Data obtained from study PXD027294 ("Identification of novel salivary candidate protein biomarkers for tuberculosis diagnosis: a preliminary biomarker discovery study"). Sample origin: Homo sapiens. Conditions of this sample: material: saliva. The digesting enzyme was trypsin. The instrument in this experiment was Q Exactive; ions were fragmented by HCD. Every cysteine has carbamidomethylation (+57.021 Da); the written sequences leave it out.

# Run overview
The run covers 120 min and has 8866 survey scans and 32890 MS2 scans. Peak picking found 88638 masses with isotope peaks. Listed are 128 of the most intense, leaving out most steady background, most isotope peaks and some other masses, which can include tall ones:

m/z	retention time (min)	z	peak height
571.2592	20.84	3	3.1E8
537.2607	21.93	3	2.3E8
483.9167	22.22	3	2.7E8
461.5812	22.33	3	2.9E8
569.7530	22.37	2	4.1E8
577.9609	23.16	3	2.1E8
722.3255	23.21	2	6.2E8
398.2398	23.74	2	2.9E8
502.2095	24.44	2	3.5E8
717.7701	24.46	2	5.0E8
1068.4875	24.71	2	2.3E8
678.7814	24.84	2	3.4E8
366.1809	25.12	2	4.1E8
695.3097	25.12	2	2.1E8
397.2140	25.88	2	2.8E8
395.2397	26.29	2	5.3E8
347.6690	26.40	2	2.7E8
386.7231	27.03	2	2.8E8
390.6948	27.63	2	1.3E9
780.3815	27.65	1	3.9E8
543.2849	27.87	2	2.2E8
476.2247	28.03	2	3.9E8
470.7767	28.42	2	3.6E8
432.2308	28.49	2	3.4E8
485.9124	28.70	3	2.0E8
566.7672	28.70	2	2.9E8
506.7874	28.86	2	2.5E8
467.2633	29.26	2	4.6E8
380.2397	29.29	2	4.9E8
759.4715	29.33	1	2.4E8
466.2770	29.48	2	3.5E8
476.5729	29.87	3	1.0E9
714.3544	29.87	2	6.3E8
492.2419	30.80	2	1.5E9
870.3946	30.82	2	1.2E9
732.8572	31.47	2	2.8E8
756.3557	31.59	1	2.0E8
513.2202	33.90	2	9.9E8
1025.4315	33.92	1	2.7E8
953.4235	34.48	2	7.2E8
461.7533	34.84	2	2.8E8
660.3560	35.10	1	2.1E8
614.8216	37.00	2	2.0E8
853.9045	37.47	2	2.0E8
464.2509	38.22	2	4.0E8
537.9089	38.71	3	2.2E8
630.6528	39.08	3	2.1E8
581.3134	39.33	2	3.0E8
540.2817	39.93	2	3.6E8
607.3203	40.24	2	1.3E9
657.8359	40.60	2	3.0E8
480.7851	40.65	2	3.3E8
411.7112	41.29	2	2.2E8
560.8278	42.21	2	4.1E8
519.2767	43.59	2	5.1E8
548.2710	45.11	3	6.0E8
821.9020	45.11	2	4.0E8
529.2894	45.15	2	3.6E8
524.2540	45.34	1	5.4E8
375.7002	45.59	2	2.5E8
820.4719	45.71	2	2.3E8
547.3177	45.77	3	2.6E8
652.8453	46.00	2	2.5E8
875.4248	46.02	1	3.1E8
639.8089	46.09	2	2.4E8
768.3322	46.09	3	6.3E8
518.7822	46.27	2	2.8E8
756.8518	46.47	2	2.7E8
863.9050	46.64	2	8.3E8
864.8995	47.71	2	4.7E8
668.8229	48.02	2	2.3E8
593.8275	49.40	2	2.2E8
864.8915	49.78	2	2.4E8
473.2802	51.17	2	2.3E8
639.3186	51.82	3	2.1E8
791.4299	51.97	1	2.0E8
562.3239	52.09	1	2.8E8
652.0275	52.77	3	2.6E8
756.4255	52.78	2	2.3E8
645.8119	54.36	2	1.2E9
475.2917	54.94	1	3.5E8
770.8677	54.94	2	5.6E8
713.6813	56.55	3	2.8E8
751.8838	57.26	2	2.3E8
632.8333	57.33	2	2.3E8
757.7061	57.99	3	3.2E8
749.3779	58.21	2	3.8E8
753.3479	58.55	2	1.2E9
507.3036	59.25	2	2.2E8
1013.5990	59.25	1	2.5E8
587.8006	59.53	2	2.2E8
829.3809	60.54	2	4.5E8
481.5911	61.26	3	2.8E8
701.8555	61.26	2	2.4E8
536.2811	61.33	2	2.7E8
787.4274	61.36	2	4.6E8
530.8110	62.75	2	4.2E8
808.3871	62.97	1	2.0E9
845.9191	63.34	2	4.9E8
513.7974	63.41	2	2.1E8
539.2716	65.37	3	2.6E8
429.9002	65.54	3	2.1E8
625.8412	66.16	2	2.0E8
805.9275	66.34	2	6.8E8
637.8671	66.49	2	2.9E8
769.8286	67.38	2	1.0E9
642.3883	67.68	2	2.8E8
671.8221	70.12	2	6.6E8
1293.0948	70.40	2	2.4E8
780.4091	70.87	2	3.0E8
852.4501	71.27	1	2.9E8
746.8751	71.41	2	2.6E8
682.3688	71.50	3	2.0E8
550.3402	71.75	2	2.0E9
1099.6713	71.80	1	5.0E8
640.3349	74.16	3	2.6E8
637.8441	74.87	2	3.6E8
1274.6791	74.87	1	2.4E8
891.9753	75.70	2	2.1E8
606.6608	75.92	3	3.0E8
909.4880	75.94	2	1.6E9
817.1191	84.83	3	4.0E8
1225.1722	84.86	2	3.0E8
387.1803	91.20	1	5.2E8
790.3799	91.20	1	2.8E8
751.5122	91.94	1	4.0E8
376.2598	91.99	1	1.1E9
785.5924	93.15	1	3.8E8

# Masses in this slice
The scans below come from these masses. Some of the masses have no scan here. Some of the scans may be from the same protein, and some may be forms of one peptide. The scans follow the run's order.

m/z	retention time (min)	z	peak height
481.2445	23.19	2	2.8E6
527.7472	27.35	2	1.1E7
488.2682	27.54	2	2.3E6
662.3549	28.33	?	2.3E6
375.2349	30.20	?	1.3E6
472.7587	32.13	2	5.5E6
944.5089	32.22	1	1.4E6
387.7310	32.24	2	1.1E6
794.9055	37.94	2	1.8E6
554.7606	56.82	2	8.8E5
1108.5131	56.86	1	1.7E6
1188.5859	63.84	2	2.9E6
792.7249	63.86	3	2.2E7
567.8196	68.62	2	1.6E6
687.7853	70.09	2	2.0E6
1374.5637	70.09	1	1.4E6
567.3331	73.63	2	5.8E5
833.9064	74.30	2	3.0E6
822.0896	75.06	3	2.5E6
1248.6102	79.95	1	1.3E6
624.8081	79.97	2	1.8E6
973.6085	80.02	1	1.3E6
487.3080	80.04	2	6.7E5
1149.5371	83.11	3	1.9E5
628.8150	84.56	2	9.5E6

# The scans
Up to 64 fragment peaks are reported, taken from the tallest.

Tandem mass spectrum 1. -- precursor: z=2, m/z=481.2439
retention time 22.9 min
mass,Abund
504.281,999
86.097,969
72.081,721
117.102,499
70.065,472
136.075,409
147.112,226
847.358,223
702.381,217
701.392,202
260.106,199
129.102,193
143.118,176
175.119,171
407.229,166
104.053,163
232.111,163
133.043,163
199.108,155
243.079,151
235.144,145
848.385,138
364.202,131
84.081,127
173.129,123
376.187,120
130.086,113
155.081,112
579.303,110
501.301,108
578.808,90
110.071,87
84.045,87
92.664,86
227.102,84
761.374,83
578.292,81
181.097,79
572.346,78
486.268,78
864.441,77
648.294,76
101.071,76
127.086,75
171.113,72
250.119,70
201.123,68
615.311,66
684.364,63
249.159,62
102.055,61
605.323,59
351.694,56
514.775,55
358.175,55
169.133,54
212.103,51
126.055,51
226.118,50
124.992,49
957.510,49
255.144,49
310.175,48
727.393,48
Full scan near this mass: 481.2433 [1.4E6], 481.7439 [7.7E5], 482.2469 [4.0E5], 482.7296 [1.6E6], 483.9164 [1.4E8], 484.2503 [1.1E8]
Explained peaks:
147.11 y1
310.18 y2
407.23 y3
504.28 y4
605.32 y5
702.38 y6
351.69 y6 2+
260.11 b2
129.10 y1-H2O
130.09 y1-NH3
486.27 y4-H2O
684.36 y6-H2O
232.11 a2
358.18 int PPY
70.07 immonium P
72.08 immonium V
84.08 immonium K-NH3
133.04 immonium C(cam)
136.08 immonium Y
Ranking:
- VCPTPPYK (very high, 99%)

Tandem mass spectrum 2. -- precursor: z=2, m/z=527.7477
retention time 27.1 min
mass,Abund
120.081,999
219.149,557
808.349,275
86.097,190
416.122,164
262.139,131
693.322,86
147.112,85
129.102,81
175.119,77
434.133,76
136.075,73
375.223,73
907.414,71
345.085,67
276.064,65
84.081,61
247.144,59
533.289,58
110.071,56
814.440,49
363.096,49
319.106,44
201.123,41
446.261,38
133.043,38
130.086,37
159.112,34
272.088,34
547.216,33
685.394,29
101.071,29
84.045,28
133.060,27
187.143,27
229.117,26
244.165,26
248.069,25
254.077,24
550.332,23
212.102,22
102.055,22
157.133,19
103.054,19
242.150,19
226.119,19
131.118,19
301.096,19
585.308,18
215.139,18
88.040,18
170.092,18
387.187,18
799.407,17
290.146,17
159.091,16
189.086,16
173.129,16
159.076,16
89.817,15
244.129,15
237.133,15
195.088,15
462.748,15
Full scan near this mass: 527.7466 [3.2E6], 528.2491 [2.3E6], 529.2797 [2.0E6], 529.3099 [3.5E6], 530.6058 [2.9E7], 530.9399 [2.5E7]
Explained peaks:
147.11 y1
262.14 y2
375.22 y3
446.26 y4
533.29 y5
693.32 y6
808.35 y7
907.41 y8
247.14 b2
129.10 y1-H2O
130.09 y1-NH3
244.13 y2-H2O
219.15 a2
159.08 int SA
201.12 int ID-CO
229.12 int ID
248.07 int CS
276.06 int DC
301.10 int CSA-H2O
319.11 int CSA
345.09 int DCS-H2O
363.10 int DCS
387.19 int SAID
434.13 int DCSA
84.08 immonium K-NH3
86.10 immonium L/I
88.04 immonium D
120.08 immonium F
133.04 immonium C(cam)
Ranking:
- FVDCSAIDK (very high, 99%)

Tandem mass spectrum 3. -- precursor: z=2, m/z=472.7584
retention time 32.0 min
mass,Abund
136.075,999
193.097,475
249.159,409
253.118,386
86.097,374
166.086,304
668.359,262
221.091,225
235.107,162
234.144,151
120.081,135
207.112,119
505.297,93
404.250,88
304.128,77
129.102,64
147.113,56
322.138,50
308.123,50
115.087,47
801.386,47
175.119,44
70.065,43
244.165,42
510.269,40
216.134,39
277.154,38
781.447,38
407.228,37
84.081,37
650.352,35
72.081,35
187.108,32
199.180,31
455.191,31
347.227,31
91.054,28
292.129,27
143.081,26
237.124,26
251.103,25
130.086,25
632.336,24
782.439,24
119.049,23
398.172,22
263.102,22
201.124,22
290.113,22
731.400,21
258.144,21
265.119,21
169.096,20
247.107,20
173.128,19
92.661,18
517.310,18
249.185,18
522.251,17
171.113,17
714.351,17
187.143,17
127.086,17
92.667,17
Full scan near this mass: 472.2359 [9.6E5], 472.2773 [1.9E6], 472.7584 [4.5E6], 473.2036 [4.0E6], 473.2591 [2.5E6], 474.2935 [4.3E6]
Explained peaks:
147.11 y1
404.25 y3
505.30 y4
668.36 y5
781.45 y6
277.15 b2
129.10 y1-H2O
130.09 y1-NH3
258.14 y2-H2O
650.35 y5-H2O
249.16 a2
237.12 int YT-CO
247.11 int YT-H2O
265.12 int YT
522.25 int YTKE
84.08 immonium K-NH3
86.10 immonium L/I
136.08 immonium Y
Ranking:
- YLYTKEK (very high, 98%)

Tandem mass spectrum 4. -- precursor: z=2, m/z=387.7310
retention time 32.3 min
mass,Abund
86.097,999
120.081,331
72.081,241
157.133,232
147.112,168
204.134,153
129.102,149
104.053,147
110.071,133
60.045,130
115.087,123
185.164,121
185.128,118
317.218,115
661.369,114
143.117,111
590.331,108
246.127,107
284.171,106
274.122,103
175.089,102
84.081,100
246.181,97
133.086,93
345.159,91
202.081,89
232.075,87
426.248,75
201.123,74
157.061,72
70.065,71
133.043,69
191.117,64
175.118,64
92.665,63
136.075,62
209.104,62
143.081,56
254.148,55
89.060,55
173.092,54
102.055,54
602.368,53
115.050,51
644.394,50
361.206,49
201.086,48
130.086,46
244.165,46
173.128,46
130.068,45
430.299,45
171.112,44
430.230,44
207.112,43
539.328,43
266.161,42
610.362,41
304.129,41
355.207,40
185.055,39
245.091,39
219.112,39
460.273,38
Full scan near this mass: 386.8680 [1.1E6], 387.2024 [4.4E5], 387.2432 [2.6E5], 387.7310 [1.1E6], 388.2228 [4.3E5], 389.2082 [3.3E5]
Explained peaks:
147.11 y1
204.13 y2
317.22 y3
430.30 y4
590.33 y5
661.37 y6
185.13 b2
345.16 b3
129.10 y1-H2O
130.09 y1-NH3
157.13 a2
84.08 immonium K-NH3
86.10 immonium L/I
133.04 immonium C(cam)
Ranking:
- LACLLGK (very high, 99%)

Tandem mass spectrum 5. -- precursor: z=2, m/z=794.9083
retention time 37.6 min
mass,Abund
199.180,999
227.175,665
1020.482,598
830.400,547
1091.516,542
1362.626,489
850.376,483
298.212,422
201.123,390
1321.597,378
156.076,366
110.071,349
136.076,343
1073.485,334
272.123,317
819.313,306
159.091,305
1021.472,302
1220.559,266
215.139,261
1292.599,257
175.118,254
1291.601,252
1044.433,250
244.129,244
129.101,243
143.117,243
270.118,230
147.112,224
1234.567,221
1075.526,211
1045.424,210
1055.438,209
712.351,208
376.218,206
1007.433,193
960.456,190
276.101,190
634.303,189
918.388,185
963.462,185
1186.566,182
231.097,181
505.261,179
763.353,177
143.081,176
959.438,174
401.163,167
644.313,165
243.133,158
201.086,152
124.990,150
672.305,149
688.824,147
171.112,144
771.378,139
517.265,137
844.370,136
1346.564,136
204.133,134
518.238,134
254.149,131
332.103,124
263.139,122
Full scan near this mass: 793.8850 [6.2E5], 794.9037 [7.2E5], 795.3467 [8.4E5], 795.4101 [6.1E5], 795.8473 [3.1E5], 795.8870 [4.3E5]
Explained peaks:
147.11 y1
376.22 y3
505.26 y4
634.30 y5
763.35 y6
850.38 y7
963.46 y8
1020.48 y9
1091.52 y10
1220.56 y11
1291.60 y12
1362.63 y13
227.18 b2
298.21 b3
129.10 y1-H2O
199.18 a2
272.12 int AAE
1292.60 y12 iso1
Ranking:
- LIAAEAGLSEEETQK (very high, 99%)

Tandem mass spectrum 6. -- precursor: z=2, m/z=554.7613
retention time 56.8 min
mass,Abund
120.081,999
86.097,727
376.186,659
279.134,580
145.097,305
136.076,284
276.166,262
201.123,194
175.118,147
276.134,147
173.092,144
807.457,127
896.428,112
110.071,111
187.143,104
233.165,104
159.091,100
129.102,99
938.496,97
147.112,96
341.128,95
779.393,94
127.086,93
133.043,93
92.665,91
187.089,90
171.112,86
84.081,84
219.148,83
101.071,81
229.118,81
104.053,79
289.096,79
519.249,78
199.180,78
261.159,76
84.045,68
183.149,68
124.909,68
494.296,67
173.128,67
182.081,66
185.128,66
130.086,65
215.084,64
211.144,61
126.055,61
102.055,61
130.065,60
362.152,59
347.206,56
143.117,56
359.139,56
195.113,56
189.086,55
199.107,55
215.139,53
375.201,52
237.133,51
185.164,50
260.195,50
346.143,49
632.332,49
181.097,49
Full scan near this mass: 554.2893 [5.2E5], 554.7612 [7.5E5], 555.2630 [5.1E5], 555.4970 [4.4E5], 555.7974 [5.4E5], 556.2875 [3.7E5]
Explained peaks:
182.08 y1
279.13 y2
376.19 y3
276.13 b3
375.20 b4
101.07 a2
347.21 a4
341.13 int CPT-H2O
359.14 int CPT
120.08 immonium F
133.04 immonium C(cam)
136.08 immonium Y
Ranking:
- AGFVCPTPPY (very high, 99%)

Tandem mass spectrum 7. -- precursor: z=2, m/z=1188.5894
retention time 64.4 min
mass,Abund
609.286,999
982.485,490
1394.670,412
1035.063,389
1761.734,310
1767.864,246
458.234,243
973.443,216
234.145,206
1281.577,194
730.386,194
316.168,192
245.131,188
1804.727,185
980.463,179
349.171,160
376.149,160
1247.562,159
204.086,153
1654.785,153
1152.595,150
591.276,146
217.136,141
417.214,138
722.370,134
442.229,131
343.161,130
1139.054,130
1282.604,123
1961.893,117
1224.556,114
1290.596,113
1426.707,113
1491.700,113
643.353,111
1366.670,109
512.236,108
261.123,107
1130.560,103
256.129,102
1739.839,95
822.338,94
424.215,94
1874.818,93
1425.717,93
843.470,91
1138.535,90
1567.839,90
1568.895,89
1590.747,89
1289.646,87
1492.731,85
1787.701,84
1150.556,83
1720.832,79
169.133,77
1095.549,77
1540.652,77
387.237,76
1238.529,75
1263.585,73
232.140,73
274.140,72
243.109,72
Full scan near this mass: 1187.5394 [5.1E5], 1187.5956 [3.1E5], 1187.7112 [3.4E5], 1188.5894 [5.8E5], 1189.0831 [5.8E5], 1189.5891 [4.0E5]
Explained peaks:
234.15 y2
349.17 y3
512.24 y4
609.29 y5
722.37 y6
982.49 y8
1152.60 y10
1289.65 y11
245.13 b2
316.17 b3
1224.56 b11
1281.58 b12
1394.67 b13
1654.79 b15
1767.86 b16
591.28 y5-H2O
1263.59 b12-H2O
217.14 a2
1366.67 a13
243.11 int NQ
261.12 int PY
376.15 int PYD
Ranking:
- LMAVNQEVSDHGLPYLPYDSK (high, 90%)

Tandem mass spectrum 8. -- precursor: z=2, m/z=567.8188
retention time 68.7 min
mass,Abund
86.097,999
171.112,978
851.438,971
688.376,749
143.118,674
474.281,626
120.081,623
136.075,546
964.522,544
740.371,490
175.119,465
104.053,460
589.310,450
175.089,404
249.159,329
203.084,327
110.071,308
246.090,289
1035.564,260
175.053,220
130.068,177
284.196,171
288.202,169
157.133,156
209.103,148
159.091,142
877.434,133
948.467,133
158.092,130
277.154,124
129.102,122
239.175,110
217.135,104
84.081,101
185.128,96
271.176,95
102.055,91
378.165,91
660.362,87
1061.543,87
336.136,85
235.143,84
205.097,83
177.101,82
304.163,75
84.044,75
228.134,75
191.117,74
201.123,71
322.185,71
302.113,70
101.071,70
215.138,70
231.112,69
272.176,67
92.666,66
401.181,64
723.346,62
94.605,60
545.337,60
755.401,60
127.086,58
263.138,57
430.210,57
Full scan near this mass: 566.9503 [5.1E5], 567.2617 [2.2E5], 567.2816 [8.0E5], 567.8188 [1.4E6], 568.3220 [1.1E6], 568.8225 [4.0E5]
Explained peaks:
175.12 y1
288.20 y2
474.28 y3
589.31 y4
688.38 y5
851.44 y6
964.52 y7
1035.56 y8
171.11 b2
284.20 b3
158.09 y1-NH3
271.18 y2-NH3
143.12 a2
157.13 int AL-CO
185.13 int AL
235.14 int YV-CO
249.16 int LY-CO
263.14 int YV
277.15 int LY
302.11 int DW
378.17 int YVD
401.18 int VDW
86.10 immonium L/I
136.08 immonium Y
159.09 immonium W
Ranking:
- VALYVDWIR (very high, 99%)
Another precursor seems to contribute: MAVGFMLAHPYGFTR, 3+, precursor 566.62. Ions: b2 203.08, y6 740.37, y7 877.43, y8 948.47, y9 1061.54

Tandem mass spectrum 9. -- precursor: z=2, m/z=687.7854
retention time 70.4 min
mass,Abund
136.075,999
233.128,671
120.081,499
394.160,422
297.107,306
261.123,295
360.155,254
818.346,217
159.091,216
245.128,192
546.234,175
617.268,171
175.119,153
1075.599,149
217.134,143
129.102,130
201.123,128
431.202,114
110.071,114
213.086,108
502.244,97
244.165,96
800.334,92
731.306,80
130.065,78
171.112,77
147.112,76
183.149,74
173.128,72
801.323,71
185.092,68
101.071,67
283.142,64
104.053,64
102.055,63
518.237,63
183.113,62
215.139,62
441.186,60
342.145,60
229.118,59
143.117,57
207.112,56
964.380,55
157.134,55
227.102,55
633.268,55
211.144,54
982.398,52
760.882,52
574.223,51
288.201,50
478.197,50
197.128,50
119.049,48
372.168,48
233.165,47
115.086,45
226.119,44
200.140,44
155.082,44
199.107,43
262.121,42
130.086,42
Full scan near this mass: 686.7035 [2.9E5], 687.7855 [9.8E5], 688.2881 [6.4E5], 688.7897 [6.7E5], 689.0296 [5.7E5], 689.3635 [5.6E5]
Explained peaks:
297.11 y2
394.16 y3
213.09 b2
360.16 b3
546.23 b4
617.27 b5
731.31 b6
818.35 b7
342.15 b3-H2O
800.33 b7-H2O
801.32 b7-NH3
964.38 b8-NH3
185.09 a2
518.24 a4
217.13 int PF-CO
233.13 int YP-CO
245.13 int PF
261.12 int YP
372.17 int WAN
502.24 int PFWA
120.08 immonium F
136.08 immonium Y
159.09 immonium W
Ranking:
- DPFWANSYPYD (very high, 99%)

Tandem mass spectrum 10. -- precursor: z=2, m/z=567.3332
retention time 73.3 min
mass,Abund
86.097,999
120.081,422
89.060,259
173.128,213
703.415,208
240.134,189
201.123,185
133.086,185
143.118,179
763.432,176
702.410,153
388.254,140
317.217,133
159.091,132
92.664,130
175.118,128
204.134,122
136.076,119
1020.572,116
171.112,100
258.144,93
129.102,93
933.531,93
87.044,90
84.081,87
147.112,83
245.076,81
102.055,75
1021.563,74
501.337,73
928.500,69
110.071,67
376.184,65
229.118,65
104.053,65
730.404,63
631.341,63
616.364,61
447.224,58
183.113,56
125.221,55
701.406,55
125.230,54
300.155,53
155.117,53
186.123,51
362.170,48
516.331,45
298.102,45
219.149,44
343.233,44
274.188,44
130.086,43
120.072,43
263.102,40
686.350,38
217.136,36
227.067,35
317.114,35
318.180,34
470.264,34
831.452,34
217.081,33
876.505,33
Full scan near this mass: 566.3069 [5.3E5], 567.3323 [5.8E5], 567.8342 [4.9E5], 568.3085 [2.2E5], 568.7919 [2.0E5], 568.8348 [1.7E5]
Explained peaks:
147.11 y1
388.25 y3
616.36 y5
763.43 y6
933.53 y8
201.12 b2
258.14 b3
129.10 y1-H2O
130.09 y1-NH3
183.11 b2-H2O
240.13 b3-H2O
173.13 a2
143.12 int LG-CO
171.11 int LG
229.12 int ID
318.18 int GIF
376.18 int FID
84.08 immonium K-NH3
86.10 immonium L/I
120.08 immonium F
Ranking:
- SLGIFIDLQK (very high, 98%)

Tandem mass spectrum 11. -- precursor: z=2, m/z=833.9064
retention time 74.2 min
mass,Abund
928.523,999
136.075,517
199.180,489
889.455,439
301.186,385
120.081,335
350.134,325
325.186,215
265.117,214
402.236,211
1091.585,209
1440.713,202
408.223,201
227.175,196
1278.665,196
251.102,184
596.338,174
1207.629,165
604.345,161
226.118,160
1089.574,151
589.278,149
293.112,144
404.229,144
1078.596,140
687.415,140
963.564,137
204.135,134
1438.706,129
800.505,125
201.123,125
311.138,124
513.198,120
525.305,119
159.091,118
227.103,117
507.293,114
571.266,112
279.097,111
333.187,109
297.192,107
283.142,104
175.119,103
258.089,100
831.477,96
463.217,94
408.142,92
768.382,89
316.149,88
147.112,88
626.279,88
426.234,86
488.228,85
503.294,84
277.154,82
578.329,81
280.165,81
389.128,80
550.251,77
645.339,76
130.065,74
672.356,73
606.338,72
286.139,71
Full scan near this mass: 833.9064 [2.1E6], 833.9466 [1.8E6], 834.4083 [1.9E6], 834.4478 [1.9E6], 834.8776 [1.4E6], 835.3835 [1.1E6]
Explained peaks:
147.11 y1
204.14 y2
301.19 y3
402.24 y4
645.34 y6
889.46 y8
1089.57 y10
293.11 b2
408.14 b3
265.12 a2
286.14 int DGL
488.23 int PFGW
589.28 int PFGWT
120.08 immonium F
136.08 immonium Y
159.09 immonium W
Ranking:
- YEDGLSLPFGWTPGK (very high, 99%)

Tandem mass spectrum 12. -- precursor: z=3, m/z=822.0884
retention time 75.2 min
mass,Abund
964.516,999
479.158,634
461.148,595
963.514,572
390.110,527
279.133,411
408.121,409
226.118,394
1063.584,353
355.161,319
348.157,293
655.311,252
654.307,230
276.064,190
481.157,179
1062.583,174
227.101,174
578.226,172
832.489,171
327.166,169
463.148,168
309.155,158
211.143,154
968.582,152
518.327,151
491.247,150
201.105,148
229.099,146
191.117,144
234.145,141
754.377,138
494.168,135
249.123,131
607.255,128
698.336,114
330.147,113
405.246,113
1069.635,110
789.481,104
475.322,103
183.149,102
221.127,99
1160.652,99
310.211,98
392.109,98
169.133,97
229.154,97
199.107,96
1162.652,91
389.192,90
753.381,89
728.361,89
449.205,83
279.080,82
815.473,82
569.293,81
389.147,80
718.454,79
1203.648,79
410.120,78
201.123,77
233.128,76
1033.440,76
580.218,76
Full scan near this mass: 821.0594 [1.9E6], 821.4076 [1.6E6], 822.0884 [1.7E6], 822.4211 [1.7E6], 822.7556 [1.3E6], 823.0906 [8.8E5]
Explained peaks:
234.15 y2
405.25 y3
518.33 y4
718.45 y6
832.49 y7
1203.65 y10
494.17 b4
607.26 b5
815.47 y7-NH3
201.11 b2-H2O
191.12 a2
Ranking:
- AFCDLSQPQTLEELNTVLK[Carbamyl]SK (very low, 20%)
- AFCDLSQPQTLEELNTVLKSK[Carbamyl] (very low, 15%)

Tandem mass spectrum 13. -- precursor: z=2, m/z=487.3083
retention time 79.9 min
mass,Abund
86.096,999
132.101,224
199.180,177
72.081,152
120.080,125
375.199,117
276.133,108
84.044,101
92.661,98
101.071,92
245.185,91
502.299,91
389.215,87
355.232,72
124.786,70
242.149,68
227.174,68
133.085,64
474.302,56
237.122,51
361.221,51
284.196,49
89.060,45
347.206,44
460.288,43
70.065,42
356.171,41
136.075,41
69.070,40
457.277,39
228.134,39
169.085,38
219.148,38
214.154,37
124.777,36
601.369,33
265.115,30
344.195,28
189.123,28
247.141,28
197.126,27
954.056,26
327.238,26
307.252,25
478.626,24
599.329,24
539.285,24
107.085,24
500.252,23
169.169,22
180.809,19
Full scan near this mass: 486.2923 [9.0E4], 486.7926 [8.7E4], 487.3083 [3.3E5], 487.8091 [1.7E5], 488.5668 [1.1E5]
Explained peaks:
132.10 y1
245.19 y2
227.17 b2
284.20 b3
355.23 b4
502.30 b5
601.37 b6
199.18 a2
327.24 a4
474.30 a5
214.15 int QI-CO
219.15 int FV-CO
228.13 int VQ
242.15 int QI
247.14 int FV
276.13 int GAF
375.20 int FVQ
389.22 int LGAF
72.08 immonium V
84.04 immonium Q-NH3
86.10 immonium L/I
101.07 immonium Q
120.08 immonium F
Ranking:
- ILGAFVQII (very high, 99%)

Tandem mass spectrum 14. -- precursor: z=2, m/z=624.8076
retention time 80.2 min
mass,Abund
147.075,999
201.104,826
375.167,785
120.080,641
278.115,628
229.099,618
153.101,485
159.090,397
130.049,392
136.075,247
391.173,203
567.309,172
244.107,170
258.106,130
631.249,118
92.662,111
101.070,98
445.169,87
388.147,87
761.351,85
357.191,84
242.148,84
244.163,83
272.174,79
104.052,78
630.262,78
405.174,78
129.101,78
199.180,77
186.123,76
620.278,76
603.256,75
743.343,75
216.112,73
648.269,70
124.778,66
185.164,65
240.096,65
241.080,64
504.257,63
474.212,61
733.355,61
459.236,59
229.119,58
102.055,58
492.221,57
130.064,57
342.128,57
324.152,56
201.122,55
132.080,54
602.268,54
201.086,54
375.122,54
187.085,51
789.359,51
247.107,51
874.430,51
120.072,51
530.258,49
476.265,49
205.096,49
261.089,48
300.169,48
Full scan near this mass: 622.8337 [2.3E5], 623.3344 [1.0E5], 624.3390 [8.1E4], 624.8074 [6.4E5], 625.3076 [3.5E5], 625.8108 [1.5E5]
Explained peaks:
147.08 y1
278.12 y2
375.17 y3
258.11 b2
405.17 b3
648.27 b5
761.35 b6
130.05 y1-NH3
261.09 y2-NH3
240.10 b2-H2O
241.08 b2-NH3
388.15 b3-NH3
445.17 b4-NH3
630.26 b5-H2O
631.25 b5-NH3
743.34 b6-H2O
101.07 a1
620.28 a5
201.10 int PM-CO
205.10 int FG
216.11 int GW-CO
229.10 int PM
244.11 int GW
272.17 int WL-CO
300.17 int WL
357.19 int GWL
391.17 int FGW
504.26 int FGWL
102.06 immonium E
104.05 immonium M
120.08 immonium F
159.09 immonium W
Ranking:
- QEFGWLIPMQ (very high, 99%)

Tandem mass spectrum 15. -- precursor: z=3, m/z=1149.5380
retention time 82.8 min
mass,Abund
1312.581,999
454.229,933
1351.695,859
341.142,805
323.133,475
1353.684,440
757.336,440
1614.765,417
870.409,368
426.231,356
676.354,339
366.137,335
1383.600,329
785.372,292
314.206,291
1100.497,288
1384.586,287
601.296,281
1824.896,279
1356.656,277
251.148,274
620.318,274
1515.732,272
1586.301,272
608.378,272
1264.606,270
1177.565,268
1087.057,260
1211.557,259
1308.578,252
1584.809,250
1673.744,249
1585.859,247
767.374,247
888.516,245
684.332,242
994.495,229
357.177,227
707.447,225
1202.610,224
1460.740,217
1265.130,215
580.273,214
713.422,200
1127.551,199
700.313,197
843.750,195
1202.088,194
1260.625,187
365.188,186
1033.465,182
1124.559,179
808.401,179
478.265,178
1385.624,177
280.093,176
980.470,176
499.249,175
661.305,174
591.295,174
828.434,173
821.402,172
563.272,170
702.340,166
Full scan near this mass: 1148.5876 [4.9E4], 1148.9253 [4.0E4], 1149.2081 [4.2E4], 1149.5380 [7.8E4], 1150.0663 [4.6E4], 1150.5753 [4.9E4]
Explained peaks:
700.31 y6
757.34 y7
870.41 y8
1100.50 y10
1312.58 y12
1383.60 y13
314.21 b3
1202.61 b10-H2O
Ranking:
- SLLFM[Oxidation]QWGQIVDHDLDFAPDTELGSSEYSK as its M+2 isotope (low, 55%)

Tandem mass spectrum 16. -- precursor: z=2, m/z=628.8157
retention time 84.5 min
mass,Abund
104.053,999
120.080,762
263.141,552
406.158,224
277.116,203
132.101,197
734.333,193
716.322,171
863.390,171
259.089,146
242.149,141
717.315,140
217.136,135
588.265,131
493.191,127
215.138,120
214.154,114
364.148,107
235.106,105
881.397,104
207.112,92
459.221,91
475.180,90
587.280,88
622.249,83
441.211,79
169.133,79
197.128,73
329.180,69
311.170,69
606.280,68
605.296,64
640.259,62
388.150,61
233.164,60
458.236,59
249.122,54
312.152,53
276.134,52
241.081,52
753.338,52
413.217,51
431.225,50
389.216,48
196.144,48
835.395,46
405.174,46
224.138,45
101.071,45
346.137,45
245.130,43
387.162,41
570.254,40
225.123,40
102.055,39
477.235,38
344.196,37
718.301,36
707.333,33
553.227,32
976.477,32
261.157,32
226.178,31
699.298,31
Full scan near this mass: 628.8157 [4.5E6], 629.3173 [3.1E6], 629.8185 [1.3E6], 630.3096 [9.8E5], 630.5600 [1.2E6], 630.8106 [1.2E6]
Explained peaks:
132.10 y1
263.14 y2
242.15 b2
329.18 b3
605.30 b5
734.33 b6
881.40 b7
245.13 y2-H2O
224.14 b2-H2O
225.12 b2-NH3
311.17 b3-H2O
312.15 b3-NH3
458.24 b4-H2O
459.22 b4-NH3
587.28 b5-H2O
588.27 b5-NH3
716.32 b6-H2O
863.39 b7-H2O
976.48 b8-H2O
101.07 a1
214.15 a2
207.11 int SF-CO
233.16 int FI-CO
235.11 int SF
241.08 int EE-H2O
249.12 int FE-CO
259.09 int EE
261.16 int FI
277.12 int FE
346.14 int SFE-H2O
364.15 int SFE
388.15 int FEE-H2O
406.16 int FEE
477.24 int LSFE
493.19 int SFEE
553.23 int FEEF
102.06 immonium E
104.05 immonium M
120.08 immonium F
Ranking:
- QLSFEEFIML (very high, 99%)

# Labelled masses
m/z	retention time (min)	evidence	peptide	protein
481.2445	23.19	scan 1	VCPTPPYK	LPO
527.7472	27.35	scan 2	FVDCSAIDK	LPO
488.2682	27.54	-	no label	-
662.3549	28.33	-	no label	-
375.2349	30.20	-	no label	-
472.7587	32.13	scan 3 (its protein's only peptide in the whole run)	YLYTKEK	TRMT10C (rests on one peptide)
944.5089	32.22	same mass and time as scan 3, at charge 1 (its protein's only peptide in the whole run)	YLYTKEK	TRMT10C (rests on one peptide)
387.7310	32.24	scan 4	LACLLGK	LPO
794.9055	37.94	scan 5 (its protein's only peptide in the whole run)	LIAAEAGLSEEETQK	HOPX (rests on one peptide)
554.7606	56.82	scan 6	AGFVCPTPPY	LPO
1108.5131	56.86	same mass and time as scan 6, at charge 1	AGFVCPTPPY	LPO
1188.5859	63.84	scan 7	LMAVNQEVSDHGLPYLPYDSK	LPO
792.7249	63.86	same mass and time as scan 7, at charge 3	LMAVNQEVSDHGLPYLPYDSK	LPO
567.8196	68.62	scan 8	VALYVDWIR	PRTN3
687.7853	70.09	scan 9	DPFWANSYPYD	LPO
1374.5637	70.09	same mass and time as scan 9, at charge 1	DPFWANSYPYD	LPO
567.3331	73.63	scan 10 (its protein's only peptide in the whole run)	SLGIFIDLQK	SH3TC1 (rests on one peptide)
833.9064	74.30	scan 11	YEDGLSLPFGWTPGK	LPO
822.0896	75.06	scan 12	AFCDLSQPQTLEELNTVLK[Carbamyl]SK (only a guess)	LPO, if the peptide is right
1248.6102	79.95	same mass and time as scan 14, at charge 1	QEFGWLIPMQ	CES1
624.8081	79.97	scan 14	QEFGWLIPMQ	CES1
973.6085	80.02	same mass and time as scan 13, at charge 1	ILGAFVQII	LPO
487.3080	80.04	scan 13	ILGAFVQII	LPO
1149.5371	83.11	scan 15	SLLFM[Oxidation]QWGQIVDHDLDFAPDTELGSSEYSK as its M+2 isotope (uncertain)	LPO, if the peptide is right
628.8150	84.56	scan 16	QLSFEEFIML	S100A9

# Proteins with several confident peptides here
- Scans 1, 2, 4, 6, 7, 9, 11 and 13: 8 peptides of Lactoperoxidase (LPO, P22079). These scans cover residues 168-182, 280-290, 329-349, 416-424, 628-634 and 682-701 of its 712 residues. Scans 12 and 15 may belong here too.